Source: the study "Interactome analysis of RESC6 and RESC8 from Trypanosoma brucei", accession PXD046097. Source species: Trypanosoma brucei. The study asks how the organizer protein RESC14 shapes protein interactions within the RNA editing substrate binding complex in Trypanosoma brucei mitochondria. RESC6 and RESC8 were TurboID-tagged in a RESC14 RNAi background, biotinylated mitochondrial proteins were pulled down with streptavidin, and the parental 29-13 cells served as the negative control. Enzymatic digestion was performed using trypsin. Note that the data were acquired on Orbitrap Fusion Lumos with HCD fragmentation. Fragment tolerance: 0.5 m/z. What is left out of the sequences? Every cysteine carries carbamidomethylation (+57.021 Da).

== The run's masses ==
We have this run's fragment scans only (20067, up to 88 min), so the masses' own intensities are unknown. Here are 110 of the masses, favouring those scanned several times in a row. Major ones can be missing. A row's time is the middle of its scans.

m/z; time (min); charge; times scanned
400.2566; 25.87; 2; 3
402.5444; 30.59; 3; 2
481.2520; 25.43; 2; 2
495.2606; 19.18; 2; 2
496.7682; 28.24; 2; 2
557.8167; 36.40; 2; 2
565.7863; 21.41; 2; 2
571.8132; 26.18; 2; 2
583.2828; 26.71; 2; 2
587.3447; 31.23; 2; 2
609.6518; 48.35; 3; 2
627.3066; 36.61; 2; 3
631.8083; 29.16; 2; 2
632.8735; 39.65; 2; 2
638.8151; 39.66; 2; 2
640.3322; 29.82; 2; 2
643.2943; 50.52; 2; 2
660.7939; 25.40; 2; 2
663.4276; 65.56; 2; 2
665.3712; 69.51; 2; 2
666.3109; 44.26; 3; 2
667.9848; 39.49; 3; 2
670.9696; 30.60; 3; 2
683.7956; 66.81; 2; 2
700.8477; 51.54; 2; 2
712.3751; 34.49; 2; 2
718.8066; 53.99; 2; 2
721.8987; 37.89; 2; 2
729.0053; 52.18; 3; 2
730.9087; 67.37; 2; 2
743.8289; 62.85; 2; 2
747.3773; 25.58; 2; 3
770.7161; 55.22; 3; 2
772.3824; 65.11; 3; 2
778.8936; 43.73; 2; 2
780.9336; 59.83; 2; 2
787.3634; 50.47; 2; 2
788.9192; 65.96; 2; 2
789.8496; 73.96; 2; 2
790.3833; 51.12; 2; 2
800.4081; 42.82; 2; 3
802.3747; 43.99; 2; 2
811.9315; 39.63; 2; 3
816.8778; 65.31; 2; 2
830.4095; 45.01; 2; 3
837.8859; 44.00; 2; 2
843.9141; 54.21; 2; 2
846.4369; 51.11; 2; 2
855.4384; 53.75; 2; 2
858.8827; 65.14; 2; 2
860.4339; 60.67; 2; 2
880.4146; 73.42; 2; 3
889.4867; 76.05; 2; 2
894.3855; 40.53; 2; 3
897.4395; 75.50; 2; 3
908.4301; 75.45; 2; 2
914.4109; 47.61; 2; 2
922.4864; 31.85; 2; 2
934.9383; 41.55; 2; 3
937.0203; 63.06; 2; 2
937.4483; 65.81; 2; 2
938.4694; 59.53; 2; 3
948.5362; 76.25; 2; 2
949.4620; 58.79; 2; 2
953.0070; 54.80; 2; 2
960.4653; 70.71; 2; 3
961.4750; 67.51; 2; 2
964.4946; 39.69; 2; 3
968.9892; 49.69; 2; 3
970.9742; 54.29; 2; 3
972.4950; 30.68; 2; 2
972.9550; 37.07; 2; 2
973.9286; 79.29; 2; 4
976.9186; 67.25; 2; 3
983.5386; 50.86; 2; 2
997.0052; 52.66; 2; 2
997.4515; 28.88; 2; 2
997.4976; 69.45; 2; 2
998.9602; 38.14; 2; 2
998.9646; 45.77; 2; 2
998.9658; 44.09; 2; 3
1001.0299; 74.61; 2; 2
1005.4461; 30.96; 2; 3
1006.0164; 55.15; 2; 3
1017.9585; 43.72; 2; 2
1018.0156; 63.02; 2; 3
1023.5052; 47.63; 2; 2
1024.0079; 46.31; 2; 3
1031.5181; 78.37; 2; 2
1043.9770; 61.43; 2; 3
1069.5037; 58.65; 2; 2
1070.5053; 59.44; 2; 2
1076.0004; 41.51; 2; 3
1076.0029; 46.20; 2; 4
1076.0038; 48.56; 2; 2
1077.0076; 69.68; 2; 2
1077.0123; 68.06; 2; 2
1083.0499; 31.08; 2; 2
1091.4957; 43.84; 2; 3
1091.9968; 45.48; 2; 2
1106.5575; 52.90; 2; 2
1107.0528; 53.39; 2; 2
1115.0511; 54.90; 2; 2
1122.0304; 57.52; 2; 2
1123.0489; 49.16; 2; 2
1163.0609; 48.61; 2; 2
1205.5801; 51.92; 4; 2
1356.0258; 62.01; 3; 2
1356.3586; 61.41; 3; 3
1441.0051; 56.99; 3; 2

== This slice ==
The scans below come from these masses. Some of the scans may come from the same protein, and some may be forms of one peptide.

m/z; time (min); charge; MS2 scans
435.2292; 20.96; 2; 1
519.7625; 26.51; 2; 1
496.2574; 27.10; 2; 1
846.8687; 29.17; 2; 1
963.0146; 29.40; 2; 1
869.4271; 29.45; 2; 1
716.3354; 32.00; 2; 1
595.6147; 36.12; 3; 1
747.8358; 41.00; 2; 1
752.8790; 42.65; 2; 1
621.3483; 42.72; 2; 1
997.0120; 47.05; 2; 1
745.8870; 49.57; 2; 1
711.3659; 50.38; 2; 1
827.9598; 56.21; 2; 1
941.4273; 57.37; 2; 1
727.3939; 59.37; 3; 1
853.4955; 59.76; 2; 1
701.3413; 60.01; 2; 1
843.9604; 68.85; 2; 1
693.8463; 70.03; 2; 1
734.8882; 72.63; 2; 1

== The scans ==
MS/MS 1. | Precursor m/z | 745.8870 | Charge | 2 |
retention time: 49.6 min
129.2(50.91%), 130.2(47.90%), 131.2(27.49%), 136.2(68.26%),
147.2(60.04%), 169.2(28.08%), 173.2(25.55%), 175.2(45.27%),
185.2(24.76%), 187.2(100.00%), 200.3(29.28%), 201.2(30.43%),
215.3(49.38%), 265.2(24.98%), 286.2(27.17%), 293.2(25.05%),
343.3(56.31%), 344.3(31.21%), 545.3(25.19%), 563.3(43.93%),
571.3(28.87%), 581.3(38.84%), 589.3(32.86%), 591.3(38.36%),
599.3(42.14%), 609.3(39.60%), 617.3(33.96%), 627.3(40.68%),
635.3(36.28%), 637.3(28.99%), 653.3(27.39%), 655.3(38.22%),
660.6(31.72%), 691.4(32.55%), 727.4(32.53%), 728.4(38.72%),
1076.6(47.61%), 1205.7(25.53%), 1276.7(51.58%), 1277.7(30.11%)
Putative peptide: TIAEGNDVQQFLR [high, 99%]
Protein: Uncharacterized protein (Tb07.27E10.330, Q57ZH8)
Ions assigned: 187.2 is a2 | 1276.7 is y11 | 215.3 is b2 | 1076.6 is y9 | 175.2 is y1 | 563.3 is y4 | 691.4 is y5 | 1277.7 is y11 M+1 | 286.2 is b3 | 1205.7 is y10 | 545.3 is y4-H2O

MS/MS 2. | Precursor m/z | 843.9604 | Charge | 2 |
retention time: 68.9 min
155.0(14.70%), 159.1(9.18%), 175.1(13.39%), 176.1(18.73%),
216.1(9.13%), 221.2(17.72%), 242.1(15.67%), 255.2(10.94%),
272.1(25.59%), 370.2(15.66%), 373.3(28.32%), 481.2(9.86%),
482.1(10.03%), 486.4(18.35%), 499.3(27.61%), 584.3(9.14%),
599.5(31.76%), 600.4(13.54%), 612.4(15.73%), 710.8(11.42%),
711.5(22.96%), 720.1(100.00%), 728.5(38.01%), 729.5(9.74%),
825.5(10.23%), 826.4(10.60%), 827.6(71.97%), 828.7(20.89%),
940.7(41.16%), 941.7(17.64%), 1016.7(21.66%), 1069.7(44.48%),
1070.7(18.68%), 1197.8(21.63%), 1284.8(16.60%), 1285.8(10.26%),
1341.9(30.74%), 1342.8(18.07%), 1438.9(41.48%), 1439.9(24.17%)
Putative peptide: FTPGSQEIVELLTPR [high, 99%]
Protein: Uncharacterized protein (Tb07.27E10.330, Q57ZH8)
Ions assigned: 720.1 is y13++ | 827.6 is y7 | 1069.7 is y9 | 1438.9 is y13 | 940.7 is y8 | 728.5 is y6 | 599.5 is y5 | 1341.9 is y12 | 373.3 is y3 | 272.1 is y2 | 1439.9 is y13 M+1 | 711.5 is y6-NH3 | 1197.8 is y10 | 828.7 is y7 M+1 | 1070.7 is y9 M+1 | 486.4 is y4 | 1342.8 is y12 M+1 | 221.2 is a2 | 941.7 is y8 M+1 | 1284.8 is y11 | 175.1 is y1 | 255.2 is y2-NH3 | 1285.8 is y11 M+1 | 729.5 is y6 M+1

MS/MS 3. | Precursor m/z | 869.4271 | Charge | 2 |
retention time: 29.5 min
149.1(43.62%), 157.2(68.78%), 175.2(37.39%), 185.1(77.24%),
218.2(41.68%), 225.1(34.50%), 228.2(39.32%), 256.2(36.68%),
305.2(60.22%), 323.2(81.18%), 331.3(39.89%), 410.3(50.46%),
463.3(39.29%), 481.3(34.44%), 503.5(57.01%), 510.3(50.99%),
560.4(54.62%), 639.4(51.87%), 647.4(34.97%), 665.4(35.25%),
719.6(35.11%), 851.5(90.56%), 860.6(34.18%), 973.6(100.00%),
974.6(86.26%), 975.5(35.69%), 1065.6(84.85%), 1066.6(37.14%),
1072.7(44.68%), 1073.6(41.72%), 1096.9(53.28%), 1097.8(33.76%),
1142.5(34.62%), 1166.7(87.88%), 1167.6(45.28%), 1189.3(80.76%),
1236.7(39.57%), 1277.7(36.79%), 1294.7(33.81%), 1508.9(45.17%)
Putative peptide: AISTAQTGCESETAIAK [high, 99%]
Protein: Uncharacterized protein (Tb11.02.5660, Q384P0)
Ions assigned: 1166.7 is y11 | 1065.6 is y10 | 185.1 is b2 | 157.2 is a2 | 503.5 is y5 | 1167.6 is y11 M+1 | 218.2 is y2 | 331.3 is y3 | 1066.6 is y10 M+1 | 719.6 is y7 | 860.6 is precursor-H2O++ | 1294.7 is y12

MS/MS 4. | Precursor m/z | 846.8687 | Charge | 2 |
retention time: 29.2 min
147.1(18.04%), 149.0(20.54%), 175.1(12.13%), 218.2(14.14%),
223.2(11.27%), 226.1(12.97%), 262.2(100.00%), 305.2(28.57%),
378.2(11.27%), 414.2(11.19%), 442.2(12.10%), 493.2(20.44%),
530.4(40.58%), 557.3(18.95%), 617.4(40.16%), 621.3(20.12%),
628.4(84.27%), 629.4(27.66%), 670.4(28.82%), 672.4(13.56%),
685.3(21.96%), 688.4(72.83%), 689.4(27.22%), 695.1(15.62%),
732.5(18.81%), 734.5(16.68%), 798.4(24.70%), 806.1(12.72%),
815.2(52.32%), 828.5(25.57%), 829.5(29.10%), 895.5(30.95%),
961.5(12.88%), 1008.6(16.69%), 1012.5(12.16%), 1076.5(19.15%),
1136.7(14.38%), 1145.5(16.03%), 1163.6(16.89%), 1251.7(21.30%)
Putative peptide: (ac)-M(ox)DHDQLYDSPQSAK [high, 99%]
Protein: ADP/ATP translocase (Tb07.5F10.810, Q57UM4)
Ions assigned: 530.4 is y5 | 617.4 is y6 | 895.5 is y8 | 305.2 is y3 or b2 | 798.4 is b6 | 685.3 is b5 | 1251.7 is y11 | 1076.5 is b8 | 557.3 is b4 | 732.5 is y7 | 147.1 is y1 | 1163.6 is b9 | 1008.6 is y9 | 1145.5 is b9-H2O | 695.1 is y12++ or b11++ | 1136.7 is y10 | 218.2 is y2 | 961.5 is b7 | 442.2 is b3 | 414.2 is a3

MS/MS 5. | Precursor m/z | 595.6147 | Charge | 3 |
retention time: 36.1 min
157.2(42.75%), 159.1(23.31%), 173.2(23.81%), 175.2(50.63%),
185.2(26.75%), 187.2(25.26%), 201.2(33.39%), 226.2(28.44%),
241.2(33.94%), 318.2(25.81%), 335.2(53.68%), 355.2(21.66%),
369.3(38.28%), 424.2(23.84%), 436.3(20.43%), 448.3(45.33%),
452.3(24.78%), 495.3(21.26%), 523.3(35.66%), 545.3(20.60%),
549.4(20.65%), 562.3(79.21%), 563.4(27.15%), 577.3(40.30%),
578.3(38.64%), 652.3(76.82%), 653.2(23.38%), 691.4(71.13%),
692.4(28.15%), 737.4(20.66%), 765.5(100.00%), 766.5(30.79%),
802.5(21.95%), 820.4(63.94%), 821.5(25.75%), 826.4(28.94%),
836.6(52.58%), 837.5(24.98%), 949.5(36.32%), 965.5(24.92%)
Putative peptide: SGIGHAELAEEENLCR [high, 99%]
Protein: Uncharacterized protein (Tb11.02.5660, Q384P0)
Ions assigned: 765.5 is b8 | 562.3 is y4 | 652.3 is b7 | 691.4 is y5 | 820.4 is y6 | 335.2 is y2 | 836.6 is b9 | 175.2 is y1 | 448.3 is y3 | 157.2 is y1-H2O | 949.5 is y7 | 523.3 is b6 | 766.5 is b8 M+1 | 692.4 is y5 M+1 | 563.4 is y4 M+1 | 318.2 is y2-NH3 | 821.5 is y6 M+1 | 837.5 is b9 M+1 | 965.5 is b10 | 452.3 is b5 | 653.2 is b7 M+1 | 802.5 is y6-H2O | 545.3 is y4-NH3

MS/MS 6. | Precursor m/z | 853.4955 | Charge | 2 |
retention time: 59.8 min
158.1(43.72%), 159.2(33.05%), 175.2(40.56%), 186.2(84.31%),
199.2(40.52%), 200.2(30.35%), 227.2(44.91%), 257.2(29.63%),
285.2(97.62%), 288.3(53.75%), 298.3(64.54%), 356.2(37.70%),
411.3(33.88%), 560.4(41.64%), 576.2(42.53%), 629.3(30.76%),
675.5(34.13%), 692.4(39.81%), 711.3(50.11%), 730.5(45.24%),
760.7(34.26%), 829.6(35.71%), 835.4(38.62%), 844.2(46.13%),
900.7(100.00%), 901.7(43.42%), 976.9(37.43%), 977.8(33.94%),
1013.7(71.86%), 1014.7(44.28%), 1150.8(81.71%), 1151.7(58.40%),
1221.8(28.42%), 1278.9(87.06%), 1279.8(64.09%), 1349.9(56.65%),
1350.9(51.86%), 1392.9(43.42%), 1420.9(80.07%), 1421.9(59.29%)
Putative peptide: NAVAAGAHLAVTIVELR selected as M+1 [high, 99%]
Protein: C2 domain-containing protein (Tb04.29M18.770, Q583I5)
Ions assigned: 900.7 is y8 | 285.2 is b3 | 1278.9 is y12 | 186.2 is b2 | 1150.8 is y10 | 1420.9 is y14 | 1013.7 is y9 | 1279.8 is y12 M+1 | 1421.9 is y14 M+1 | 1151.7 is y10 M+1 | 1349.9 is y13 | 288.3 is y2 | 1350.9 is y13 M+1 | 711.3 is y14++ | 844.2 is precursor-H2O++ | 730.5 is y6 | 1014.7 is y9 M+1 | 158.1 is a2 | 901.7 is y8 M+1 | 576.2 is y10++ | 175.2 is y1 | 692.4 is b8 | 356.2 is b4 | 829.6 is y7 | 760.7 is y15++ | 675.5 is y13++ | 629.3 is y5 | 257.2 is a3 | 1221.8 is y11

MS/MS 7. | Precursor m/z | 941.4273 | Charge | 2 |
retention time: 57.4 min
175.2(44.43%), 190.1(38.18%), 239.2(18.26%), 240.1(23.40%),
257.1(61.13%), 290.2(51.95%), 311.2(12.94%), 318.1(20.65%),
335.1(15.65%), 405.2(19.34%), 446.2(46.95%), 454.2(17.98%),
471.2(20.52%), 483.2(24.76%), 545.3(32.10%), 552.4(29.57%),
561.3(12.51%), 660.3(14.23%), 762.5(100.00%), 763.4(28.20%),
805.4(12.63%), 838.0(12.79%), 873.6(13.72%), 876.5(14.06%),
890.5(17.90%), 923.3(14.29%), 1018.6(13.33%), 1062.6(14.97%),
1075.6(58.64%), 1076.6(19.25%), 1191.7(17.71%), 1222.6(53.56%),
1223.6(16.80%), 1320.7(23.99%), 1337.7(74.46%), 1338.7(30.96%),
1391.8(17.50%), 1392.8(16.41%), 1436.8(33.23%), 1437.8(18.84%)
Putative peptide: (ac)-M(ox)QQVDFGQQPIFDDR [high, 99%]
Protein: C2 domain-containing protein (Tb04.29M18.770, Q583I5)
Ions assigned: 762.5 is y6 | 1337.7 is y11 | 1075.6 is y9 | 1222.6 is y10 | 290.2 is a2 or y2 | 446.2 is b3 | 175.2 is y1 | 190.1 is b1 | 1436.8 is y12 | 545.3 is b4 | 1338.7 is y11 M+1 | 552.4 is y4 | 763.4 is y6 M+1 | 1320.7 is y11-NH3 | 318.1 is b2 | 405.2 is y3 | 1076.6 is y9 M+1 | 1437.8 is y12 M+1 | 890.5 is y7 | 1223.6 is y10 M+1 | 660.3 is b5 | 873.6 is y7-NH3 | 1018.6 is y8 | 838.0 is y14-H2O++

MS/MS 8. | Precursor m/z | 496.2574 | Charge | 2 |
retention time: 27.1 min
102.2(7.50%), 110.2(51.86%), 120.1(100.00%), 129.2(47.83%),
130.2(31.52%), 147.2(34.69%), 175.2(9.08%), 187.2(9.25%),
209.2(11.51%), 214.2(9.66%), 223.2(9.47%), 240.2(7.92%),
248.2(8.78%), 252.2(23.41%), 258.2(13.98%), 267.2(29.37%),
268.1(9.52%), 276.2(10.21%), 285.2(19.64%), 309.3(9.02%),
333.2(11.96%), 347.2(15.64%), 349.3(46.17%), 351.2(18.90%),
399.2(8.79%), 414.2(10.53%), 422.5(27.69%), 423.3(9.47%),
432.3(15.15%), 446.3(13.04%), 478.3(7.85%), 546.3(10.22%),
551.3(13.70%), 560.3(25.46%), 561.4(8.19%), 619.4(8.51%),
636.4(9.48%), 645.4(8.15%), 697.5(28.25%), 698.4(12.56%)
Putative peptide: FFHNVAEK [high, 99%]
Protein: Uncharacterized protein (Tb11.02.5660, Q384P0)
Ions assigned: 110.2 is imm H | 129.2 is y1-H2O | 349.3 is y6++ | 147.2 is y1 | 267.2 is a2 | 697.5 is y6 | 560.3 is y5 | 347.2 is y3 | 432.3 is b3 | 258.2 is y2-H2O | 446.3 is y4 | 698.4 is y6 M+1 | 414.2 is b3-H2O | 546.3 is b4 | 276.2 is y2 | 561.4 is y5 M+1 | 645.4 is b5

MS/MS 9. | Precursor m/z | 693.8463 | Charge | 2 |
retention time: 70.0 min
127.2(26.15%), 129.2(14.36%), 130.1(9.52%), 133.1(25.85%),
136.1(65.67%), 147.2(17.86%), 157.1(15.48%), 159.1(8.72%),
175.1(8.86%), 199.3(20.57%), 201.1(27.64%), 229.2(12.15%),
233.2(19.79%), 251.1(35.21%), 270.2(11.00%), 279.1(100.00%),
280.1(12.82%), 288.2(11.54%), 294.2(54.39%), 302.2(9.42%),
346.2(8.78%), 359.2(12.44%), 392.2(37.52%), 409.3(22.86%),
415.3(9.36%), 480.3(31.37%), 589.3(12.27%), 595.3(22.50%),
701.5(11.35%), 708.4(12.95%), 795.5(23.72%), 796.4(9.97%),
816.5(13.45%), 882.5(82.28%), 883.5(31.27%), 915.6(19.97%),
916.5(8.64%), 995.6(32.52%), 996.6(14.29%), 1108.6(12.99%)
Putative peptide: YDLLSSLDADFK [high, 99%]
Protein: Uncharacterized protein (Tb11.02.5660, Q384P0)
Ions assigned: 279.1 is b2 | 882.5 is y8 | 294.2 is y2 | 392.2 is b3 | 251.1 is a2 | 995.6 is y9 | 480.3 is y4 | 883.5 is y8 M+1 | 795.5 is y7 | 409.3 is y3 | 595.3 is y5 | 147.2 is y1 | 129.2 is y1-H2O | 996.6 is y9 M+1 | 1108.6 is y10 | 708.4 is y6 | 796.4 is y7 M+1

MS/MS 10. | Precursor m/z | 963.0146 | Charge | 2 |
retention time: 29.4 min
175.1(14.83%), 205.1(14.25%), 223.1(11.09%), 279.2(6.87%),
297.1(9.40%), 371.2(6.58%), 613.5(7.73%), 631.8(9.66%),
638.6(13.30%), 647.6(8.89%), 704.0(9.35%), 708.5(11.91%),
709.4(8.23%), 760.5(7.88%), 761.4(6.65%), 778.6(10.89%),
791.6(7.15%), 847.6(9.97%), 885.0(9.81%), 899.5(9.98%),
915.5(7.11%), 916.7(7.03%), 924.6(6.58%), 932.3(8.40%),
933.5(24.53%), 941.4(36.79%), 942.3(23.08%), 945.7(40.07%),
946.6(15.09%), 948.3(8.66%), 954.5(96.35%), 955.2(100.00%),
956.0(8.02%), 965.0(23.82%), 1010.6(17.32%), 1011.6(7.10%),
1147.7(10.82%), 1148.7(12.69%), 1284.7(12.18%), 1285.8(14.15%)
Putative peptide: GRVTNIHHYGGTILGSSR [fairly high, 90%]
Protein: ATP-dependent 6-phosphofructokinase (pfk, O15648)
Ions assigned: 954.5 is precursor-H2O++ | 1010.6 is y10 | 175.1 is y1 | 1284.7 is y12 | 778.6 is b7 | 1147.7 is y11 | 847.6 is y9 | 704.0 is b13++ | 647.6 is b12++ | 760.5 is b7-H2O | 613.5 is a6 | 915.5 is b8 | 1011.6 is y10 M+1

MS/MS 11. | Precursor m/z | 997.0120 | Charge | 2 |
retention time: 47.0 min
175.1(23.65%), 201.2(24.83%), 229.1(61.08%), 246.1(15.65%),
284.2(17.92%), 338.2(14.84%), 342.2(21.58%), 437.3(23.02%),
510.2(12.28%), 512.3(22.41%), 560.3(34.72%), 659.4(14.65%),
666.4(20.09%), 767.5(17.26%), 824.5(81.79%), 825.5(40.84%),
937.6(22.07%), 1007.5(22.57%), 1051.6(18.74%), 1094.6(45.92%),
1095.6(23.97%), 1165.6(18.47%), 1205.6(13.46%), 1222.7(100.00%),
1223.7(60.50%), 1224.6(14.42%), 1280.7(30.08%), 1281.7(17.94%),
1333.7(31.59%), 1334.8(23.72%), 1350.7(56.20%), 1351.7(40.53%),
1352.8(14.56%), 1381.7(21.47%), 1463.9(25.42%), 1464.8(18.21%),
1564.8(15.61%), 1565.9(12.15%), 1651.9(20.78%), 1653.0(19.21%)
Putative peptide: VEISTLQGNNIGTGGDVYR [high, 99%]
Protein: C2 domain-containing protein (Tb04.29M18.770, Q583I5)
Ions assigned: 1222.7 is y12 | 824.5 is y8 | 229.1 is b2 | 1223.7 is y12 M+1 | 1350.7 is y13 | 825.5 is y8 M+1 | 1351.7 is y13 M+1 | 1333.7 is y13-NH3 | 1463.9 is y14 | 201.2 is a2 | 1334.8 is y13-NH3 M+1 | 175.1 is y1 | 437.3 is y3 | 512.3 is b5-H2O | 937.6 is y9 | 342.2 is b3 | 1651.9 is y16 | 666.4 is y6 | 1653.0 is y16 M+1 | 1051.6 is y10 | 1165.6 is y11 | 1464.8 is y14 M+1 | 767.5 is y7 | 1564.8 is y15 | 338.2 is y2 | 1205.6 is y12-NH3 | 1565.9 is y15 M+1

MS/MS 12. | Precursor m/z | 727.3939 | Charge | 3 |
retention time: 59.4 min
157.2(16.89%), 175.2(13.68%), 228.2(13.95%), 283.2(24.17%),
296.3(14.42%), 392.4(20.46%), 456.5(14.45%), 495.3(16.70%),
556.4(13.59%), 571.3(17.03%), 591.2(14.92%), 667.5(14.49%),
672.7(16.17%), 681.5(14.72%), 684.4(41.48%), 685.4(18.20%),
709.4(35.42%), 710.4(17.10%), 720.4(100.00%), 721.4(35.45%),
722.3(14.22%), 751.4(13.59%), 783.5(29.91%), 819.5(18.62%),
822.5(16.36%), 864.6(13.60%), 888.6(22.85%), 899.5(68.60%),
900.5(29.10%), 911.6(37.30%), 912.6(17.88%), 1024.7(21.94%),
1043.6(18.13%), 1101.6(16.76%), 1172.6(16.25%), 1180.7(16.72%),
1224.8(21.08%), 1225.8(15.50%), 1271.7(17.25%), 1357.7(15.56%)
Putative peptide: DRAEVLVQLLSHVPQCTSK [high, 99%]
Protein: Uncharacterized protein (Tb11.02.5660, Q384P0)
Ions assigned: 720.4 is y6 | 684.4 is b6 | 911.6 is b8 | 721.4 is y6 M+1 | 783.5 is b7 | 1024.7 is b9 | 1224.8 is b11 | 392.4 is b7++ | 819.5 is y7 | 685.4 is b6 M+1 | 1043.6 is y9 | 912.6 is b8 M+1 | 571.3 is b5 | 495.3 is y4 | 672.7 is b12-H2O++ | 1225.8 is b11 M+1 | 681.5 is b12++ | 667.5 is b6-NH3 | 456.5 is b8++

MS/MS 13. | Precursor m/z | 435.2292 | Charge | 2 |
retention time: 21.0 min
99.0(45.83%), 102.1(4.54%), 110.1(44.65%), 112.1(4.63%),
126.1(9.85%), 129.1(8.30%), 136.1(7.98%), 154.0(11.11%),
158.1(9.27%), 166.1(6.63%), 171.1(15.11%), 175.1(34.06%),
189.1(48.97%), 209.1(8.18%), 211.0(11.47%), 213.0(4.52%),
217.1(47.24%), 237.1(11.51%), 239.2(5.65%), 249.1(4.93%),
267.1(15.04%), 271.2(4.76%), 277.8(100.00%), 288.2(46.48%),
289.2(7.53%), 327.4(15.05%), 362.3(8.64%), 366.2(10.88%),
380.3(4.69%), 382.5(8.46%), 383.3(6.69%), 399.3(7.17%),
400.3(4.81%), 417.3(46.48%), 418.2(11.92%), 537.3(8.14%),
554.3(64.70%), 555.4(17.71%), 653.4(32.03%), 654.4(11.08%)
Putative peptide: SEVHELR [high, 99%]
Protein: C2 domain-containing protein (Tb04.29M18.770, Q583I5)
Ions assigned: 277.8 is y4++ | 554.3 is y4 | 189.1 is a2 | 217.1 is b2 | 288.2 is y2 | 417.3 is y3 | 110.1 is imm H | 175.1 is y1 | 653.4 is y5 | 555.4 is y4 M+1 | 327.4 is y5++ | 418.2 is y3 M+1 | 654.4 is y5 M+1 | 158.1 is y1-NH3 | 537.3 is y4-NH3 | 399.3 is y3-H2O | 271.2 is y2-NH3

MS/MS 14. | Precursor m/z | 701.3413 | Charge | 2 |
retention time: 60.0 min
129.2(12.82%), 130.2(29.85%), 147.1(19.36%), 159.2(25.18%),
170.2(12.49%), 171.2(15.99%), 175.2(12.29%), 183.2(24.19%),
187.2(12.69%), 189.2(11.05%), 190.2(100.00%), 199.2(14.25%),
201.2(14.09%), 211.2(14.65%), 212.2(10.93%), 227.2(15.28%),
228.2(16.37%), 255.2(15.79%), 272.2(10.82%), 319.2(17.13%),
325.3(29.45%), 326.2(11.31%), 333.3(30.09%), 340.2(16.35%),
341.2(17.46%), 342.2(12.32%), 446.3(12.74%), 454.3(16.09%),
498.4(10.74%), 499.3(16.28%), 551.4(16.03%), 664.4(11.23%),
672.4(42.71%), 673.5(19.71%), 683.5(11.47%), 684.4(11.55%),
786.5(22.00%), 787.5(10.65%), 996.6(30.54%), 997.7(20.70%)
Putative peptide: (ac)-M(ox)ESPINPEIWK [high, 99%]
Protein: Uncharacterized protein (Tb11.02.5660, Q384P0)
Ions assigned: 190.2 is b1 | 672.4 is y5 | 996.6 is y8 | 333.3 is y2 | 130.2 is y1-NH3 | 159.2 is imm W | 786.5 is y6 | 997.7 is y8 M+1 | 673.5 is y5 M+1 | 147.1 is y1 | 319.2 is b2 | 129.2 is y1-H2O | 446.3 is y3 | 787.5 is y6 M+1

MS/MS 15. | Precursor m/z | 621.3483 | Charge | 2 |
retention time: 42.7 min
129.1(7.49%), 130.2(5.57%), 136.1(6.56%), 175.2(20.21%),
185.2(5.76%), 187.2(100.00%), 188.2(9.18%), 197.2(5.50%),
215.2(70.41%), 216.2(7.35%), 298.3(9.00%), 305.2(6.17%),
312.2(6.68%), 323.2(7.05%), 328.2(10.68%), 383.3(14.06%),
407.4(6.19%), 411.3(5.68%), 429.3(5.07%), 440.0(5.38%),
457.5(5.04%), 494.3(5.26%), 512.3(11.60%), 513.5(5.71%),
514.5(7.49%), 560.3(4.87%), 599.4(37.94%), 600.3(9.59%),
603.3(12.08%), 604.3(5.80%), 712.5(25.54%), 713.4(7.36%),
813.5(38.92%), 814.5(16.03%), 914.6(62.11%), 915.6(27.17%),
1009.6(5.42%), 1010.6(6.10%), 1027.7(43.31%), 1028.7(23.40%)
Putative peptide: TLLTTLSEAHR [high, 99%]
Protein: Uncharacterized protein (Tb11.02.5660, Q384P0)
Ions assigned: 187.2 is a2 | 215.2 is b2 | 914.6 is y8 | 1027.7 is y9 | 813.5 is y7 | 599.4 is y5 | 915.6 is y8 M+1 | 712.5 is y6 | 1028.7 is y9 M+1 | 175.2 is y1 | 814.5 is y7 M+1 | 383.3 is y3 | 512.3 is y4 | 328.2 is b3 | 600.3 is y5 M+1 | 514.5 is y9++ | 713.4 is y6 M+1 | 312.2 is y2 | 407.4 is y7++ | 1010.6 is y9-NH3 | 411.3 is b4-H2O | 197.2 is b2-H2O | 1009.6 is y9-H2O | 494.3 is y4-H2O | 429.3 is b4

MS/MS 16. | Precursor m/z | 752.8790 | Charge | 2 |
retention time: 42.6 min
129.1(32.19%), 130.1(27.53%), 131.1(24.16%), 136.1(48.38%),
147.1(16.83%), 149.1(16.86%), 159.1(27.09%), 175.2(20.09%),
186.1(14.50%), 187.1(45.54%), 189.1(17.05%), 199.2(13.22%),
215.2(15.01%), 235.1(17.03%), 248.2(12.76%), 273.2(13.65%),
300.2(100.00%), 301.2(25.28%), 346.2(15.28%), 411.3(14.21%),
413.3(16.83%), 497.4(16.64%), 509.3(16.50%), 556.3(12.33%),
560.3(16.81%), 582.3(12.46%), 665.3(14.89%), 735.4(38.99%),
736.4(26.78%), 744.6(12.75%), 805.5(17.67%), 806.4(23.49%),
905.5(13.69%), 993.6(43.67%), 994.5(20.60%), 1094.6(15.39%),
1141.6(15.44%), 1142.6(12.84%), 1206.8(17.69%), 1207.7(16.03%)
Putative peptide: not identified

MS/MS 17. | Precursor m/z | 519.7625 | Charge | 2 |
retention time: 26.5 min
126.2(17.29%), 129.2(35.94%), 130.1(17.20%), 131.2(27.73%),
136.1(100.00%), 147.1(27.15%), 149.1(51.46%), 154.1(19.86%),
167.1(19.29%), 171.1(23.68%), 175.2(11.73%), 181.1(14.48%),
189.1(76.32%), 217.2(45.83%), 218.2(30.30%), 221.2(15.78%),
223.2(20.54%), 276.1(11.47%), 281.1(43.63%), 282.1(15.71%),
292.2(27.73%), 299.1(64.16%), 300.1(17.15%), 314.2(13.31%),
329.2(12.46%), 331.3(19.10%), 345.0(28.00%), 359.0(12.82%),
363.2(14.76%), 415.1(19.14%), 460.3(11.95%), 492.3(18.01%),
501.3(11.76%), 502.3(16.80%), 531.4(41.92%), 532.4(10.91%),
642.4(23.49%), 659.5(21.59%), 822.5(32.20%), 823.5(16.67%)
Putative peptide: SEYQAEIAK [high, 99%]
Protein: C2 domain-containing protein (Tb04.29M18.770, Q583I5)
Ions assigned: 136.1 is imm Y | 189.1 is a2 | 217.2 is b2 | 531.4 is y5 | 129.2 is y1-H2O | 822.5 is y7 | 218.2 is y2 | 147.1 is y1 | 642.4 is y6-NH3 | 659.5 is y6 | 331.3 is y3 | 823.5 is y7 M+1 | 314.2 is y3-NH3 | 460.3 is y4 | 532.4 is y5 M+1

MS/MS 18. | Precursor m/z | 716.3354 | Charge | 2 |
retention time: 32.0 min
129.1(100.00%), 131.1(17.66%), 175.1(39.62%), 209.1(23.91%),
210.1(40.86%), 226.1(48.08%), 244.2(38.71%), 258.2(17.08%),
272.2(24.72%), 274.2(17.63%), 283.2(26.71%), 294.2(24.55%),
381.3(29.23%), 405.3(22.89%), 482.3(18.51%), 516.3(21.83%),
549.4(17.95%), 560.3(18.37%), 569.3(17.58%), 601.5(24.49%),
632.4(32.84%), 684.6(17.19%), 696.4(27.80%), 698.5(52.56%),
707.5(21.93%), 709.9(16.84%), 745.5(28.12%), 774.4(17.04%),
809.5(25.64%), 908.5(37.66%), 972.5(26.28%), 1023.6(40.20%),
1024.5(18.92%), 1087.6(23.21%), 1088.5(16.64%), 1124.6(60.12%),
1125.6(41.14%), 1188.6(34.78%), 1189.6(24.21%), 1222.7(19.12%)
Putative peptide: DKTDYIM(ox)YNPR [high, 98%]
Protein: ATP-dependent 6-phosphofructokinase (pfk, O15648)
Ions assigned: 226.1 is b2-H2O | 175.1 is y1 | 244.2 is b2 | 1188.6 is y9 | 696.4 is y5 | 972.5 is y7 | 809.5 is y6 | 272.2 is y2 | 1189.6 is y9 M+1 | 1087.6 is y8 | 405.3 is y6++ | 707.5 is precursor-H2O++ | 549.4 is y4 | 1088.5 is y8 M+1

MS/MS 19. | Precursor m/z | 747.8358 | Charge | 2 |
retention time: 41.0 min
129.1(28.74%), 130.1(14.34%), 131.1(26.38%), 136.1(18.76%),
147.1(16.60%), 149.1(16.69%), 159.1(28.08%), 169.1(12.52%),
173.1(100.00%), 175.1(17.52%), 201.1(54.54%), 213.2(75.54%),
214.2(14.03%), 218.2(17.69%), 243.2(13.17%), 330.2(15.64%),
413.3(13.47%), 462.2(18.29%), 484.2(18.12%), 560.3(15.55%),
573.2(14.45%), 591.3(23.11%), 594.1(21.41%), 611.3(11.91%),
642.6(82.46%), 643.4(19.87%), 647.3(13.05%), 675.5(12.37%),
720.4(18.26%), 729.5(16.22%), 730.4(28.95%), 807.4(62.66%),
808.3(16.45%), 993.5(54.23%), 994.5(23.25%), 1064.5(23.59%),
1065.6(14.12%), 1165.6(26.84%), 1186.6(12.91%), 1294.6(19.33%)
Putative peptide: SLETAWSEEDEAK [high, 99%]
Protein: C2 domain-containing protein (Tb04.29M18.770, Q583I5)
Ions assigned: 173.1 is a2 | 807.4 is y7 | 201.1 is b2 | 993.5 is y8 | 129.1 is y1-H2O | 159.1 is imm W | 1165.6 is y10 | 1064.5 is y9 | 994.5 is y8 M+1 | 591.3 is y5 | 1294.6 is y11 | 462.2 is y4 | 720.4 is y6 | 484.2 is b5-H2O | 218.2 is y2 | 147.1 is y1 | 808.3 is y7 M+1 | 330.2 is b3 | 573.2 is y5-H2O | 1065.6 is y9 M+1 | 413.3 is b4-H2O

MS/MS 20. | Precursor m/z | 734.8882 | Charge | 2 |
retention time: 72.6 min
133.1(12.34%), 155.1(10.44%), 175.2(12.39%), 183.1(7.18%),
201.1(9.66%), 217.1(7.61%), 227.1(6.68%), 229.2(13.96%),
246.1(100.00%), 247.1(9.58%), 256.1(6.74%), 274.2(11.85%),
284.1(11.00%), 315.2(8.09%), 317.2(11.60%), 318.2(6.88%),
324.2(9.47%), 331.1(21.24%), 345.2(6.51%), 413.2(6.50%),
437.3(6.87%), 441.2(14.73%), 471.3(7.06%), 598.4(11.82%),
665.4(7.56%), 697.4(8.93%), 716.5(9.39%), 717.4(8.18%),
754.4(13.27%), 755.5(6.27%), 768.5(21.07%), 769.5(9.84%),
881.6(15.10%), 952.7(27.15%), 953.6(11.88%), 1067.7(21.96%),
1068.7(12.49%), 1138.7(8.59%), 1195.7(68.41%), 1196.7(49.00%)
Putative peptide: CIGADAIAVFLYR [high, 99%]
Protein: ADP/ATP translocase (Tb07.5F10.810, Q57UM4)
Ions assigned: 246.1 is a2 | 1195.7 is y11 | 1196.7 is y11 M+1 | 952.7 is y8 | 1067.7 is y9 | 331.1 is b3 | 768.5 is y6 | 881.6 is y7 | 441.2 is y7++ | 754.4 is b8-H2O | 1068.7 is y9 M+1 | 175.2 is y1 | 133.1 is a1 | 953.6 is y8 M+1 | 274.2 is b2 | 598.4 is y4 | 769.5 is y6 M+1 | 697.4 is y5 | 1138.7 is y10 | 256.1 is b2-H2O | 755.5 is b8-H2O M+1

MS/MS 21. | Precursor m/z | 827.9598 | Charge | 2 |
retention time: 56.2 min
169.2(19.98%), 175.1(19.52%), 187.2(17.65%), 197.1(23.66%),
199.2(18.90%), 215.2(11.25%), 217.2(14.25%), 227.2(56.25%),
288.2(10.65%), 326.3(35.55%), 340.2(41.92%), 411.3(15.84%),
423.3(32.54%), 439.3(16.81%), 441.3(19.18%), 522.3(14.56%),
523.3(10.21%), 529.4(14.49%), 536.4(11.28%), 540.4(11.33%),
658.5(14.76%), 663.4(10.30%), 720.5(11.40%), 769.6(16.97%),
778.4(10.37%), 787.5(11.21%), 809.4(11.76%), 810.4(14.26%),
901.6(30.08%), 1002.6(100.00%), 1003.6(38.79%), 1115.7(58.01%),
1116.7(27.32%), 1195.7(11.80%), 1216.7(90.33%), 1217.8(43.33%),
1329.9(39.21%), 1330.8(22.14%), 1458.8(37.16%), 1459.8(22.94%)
Putative peptide: VPELTITNEELQLR [high, 99%]
Protein: Uncharacterized protein (Tb07.27E10.330, Q57ZH8)
Ions assigned: 1002.6 is y8 | 1216.7 is y10 | 1115.7 is y9 | 1217.8 is y10 M+1 | 1329.9 is y11 | 1003.6 is y8 M+1 | 1458.8 is y12 | 326.3 is b3 | 901.6 is y7 | 1116.7 is y9 M+1 | 197.1 is b2 | 1459.8 is y12 M+1 | 1330.8 is y11 M+1 | 169.2 is a2 | 175.1 is y1 | 769.6 is y13-H2O++ or y6-H2O | 439.3 is b4 | 411.3 is a4 | 658.5 is y5 | 522.3 is b5-H2O | 529.4 is y4 | 540.4 is b5 | 787.5 is y6 | 288.2 is y2 | 778.4 is y13++

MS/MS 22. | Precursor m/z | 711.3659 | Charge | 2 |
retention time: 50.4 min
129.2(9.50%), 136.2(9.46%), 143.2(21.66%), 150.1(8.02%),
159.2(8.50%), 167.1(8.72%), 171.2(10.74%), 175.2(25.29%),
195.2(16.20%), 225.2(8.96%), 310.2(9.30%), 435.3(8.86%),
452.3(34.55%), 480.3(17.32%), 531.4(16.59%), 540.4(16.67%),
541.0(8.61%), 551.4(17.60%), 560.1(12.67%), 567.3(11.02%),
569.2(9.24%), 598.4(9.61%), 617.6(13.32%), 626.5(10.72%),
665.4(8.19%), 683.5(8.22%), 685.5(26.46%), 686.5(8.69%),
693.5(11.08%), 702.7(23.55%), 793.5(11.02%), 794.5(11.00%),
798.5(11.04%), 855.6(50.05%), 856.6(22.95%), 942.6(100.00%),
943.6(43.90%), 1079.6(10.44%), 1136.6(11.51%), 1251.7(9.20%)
Putative peptide: GLDGHSGISYFLR [high, 99%]
Protein: Uncharacterized protein (Tb11.02.5660, Q384P0)
Ions assigned: 942.6 is y8 | 855.6 is y7 | 943.6 is y8 M+1 | 452.3 is a5 | 685.5 is y5 | 175.2 is y1 | 702.7 is precursor-H2O++ | 856.6 is y7 M+1 | 143.2 is a2 | 480.3 is b5 | 540.4 is y9++ | 531.4 is y9-H2O++ | 617.6 is y11-H2O++ | 1136.6 is y10 | 798.5 is y6 | 567.3 is b6 | 171.2 is b2 | 626.5 is y11++ | 1079.6 is y9 | 598.4 is y4 | 136.2 is imm Y | 569.2 is y10++ | 1251.7 is y11 | 435.3 is y3 | 686.5 is y5 M+1

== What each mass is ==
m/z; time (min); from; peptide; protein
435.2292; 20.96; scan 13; SEVHELR; Tb04.29M18.770
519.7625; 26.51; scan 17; SEYQAEIAK; Tb04.29M18.770
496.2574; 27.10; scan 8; FFHNVAEK; Uncharacterized protein (Q384P0)
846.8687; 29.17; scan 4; (ac)-M(ox)DHDQLYDSPQSAK; Tb07.5F10.810
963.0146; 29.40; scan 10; GRVTNIHHYGGTILGSSR; pfk
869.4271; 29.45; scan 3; AISTAQTGCESETAIAK; Uncharacterized protein (Q384P0)
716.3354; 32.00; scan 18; DKTDYIM(ox)YNPR; pfk
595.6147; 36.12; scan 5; SGIGHAELAEEENLCR; Uncharacterized protein (Q384P0)
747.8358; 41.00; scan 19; SLETAWSEEDEAK; Tb04.29M18.770
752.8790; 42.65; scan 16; unknown; -
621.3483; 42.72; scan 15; TLLTTLSEAHR; Uncharacterized protein (Q384P0)
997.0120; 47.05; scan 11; VEISTLQGNNIGTGGDVYR; Tb04.29M18.770
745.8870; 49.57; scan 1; TIAEGNDVQQFLR; Tb07.27E10.330
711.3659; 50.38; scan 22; GLDGHSGISYFLR; Uncharacterized protein (Q384P0)
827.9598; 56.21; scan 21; VPELTITNEELQLR; Tb07.27E10.330
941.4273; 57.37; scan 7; (ac)-M(ox)QQVDFGQQPIFDDR; Tb04.29M18.770
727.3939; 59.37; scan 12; DRAEVLVQLLSHVPQCTSK; Uncharacterized protein (Q384P0)
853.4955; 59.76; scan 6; NAVAAGAHLAVTIVELR selected as M+1; Tb04.29M18.770
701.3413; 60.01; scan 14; (ac)-M(ox)ESPINPEIWK; Uncharacterized protein (Q384P0)
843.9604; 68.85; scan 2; FTPGSQEIVELLTPR; Tb07.27E10.330
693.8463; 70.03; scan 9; YDLLSSLDADFK; Uncharacterized protein (Q384P0)
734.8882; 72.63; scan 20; CIGADAIAVFLYR; Tb07.5F10.810

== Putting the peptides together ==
- Scans 1, 2 and 21: 3 peptides of Uncharacterized protein (Tb07.27E10.330, Q57ZH8). These scans cover residues 304-317, 352-366 and 495-507 of its 569 residues.
- Scans 3, 5, 8, 9, 12, 14, 15 and 22: 8 peptides of Uncharacterized protein (Tb11.02.5660, Q384P0). These scans cover residues 1-11, 34-62, 134-144, 230-242, 265-280, 313-320 and 341-359 of its 419 residues.
- Scans 4 and 20: 2 peptides of ADP/ATP translocase (Tb07.5F10.810, Q57UM4). These scans cover residues 1-14 and 217-229 of its 331 residues.
- Scans 6, 7, 11, 13, 17 and 19: 6 peptides of C2 domain-containing protein (Tb04.29M18.770, Q583I5). These scans cover residues 1-15, 113-119, 259-277, 459-467, 536-548 and 727-743 of its 906 residues.
- Scans 10 and 18: 2 peptides of ATP-dependent 6-phosphofructokinase (pfk, O15648). These scans cover residues 54-64 and 156-173 of its 487 residues.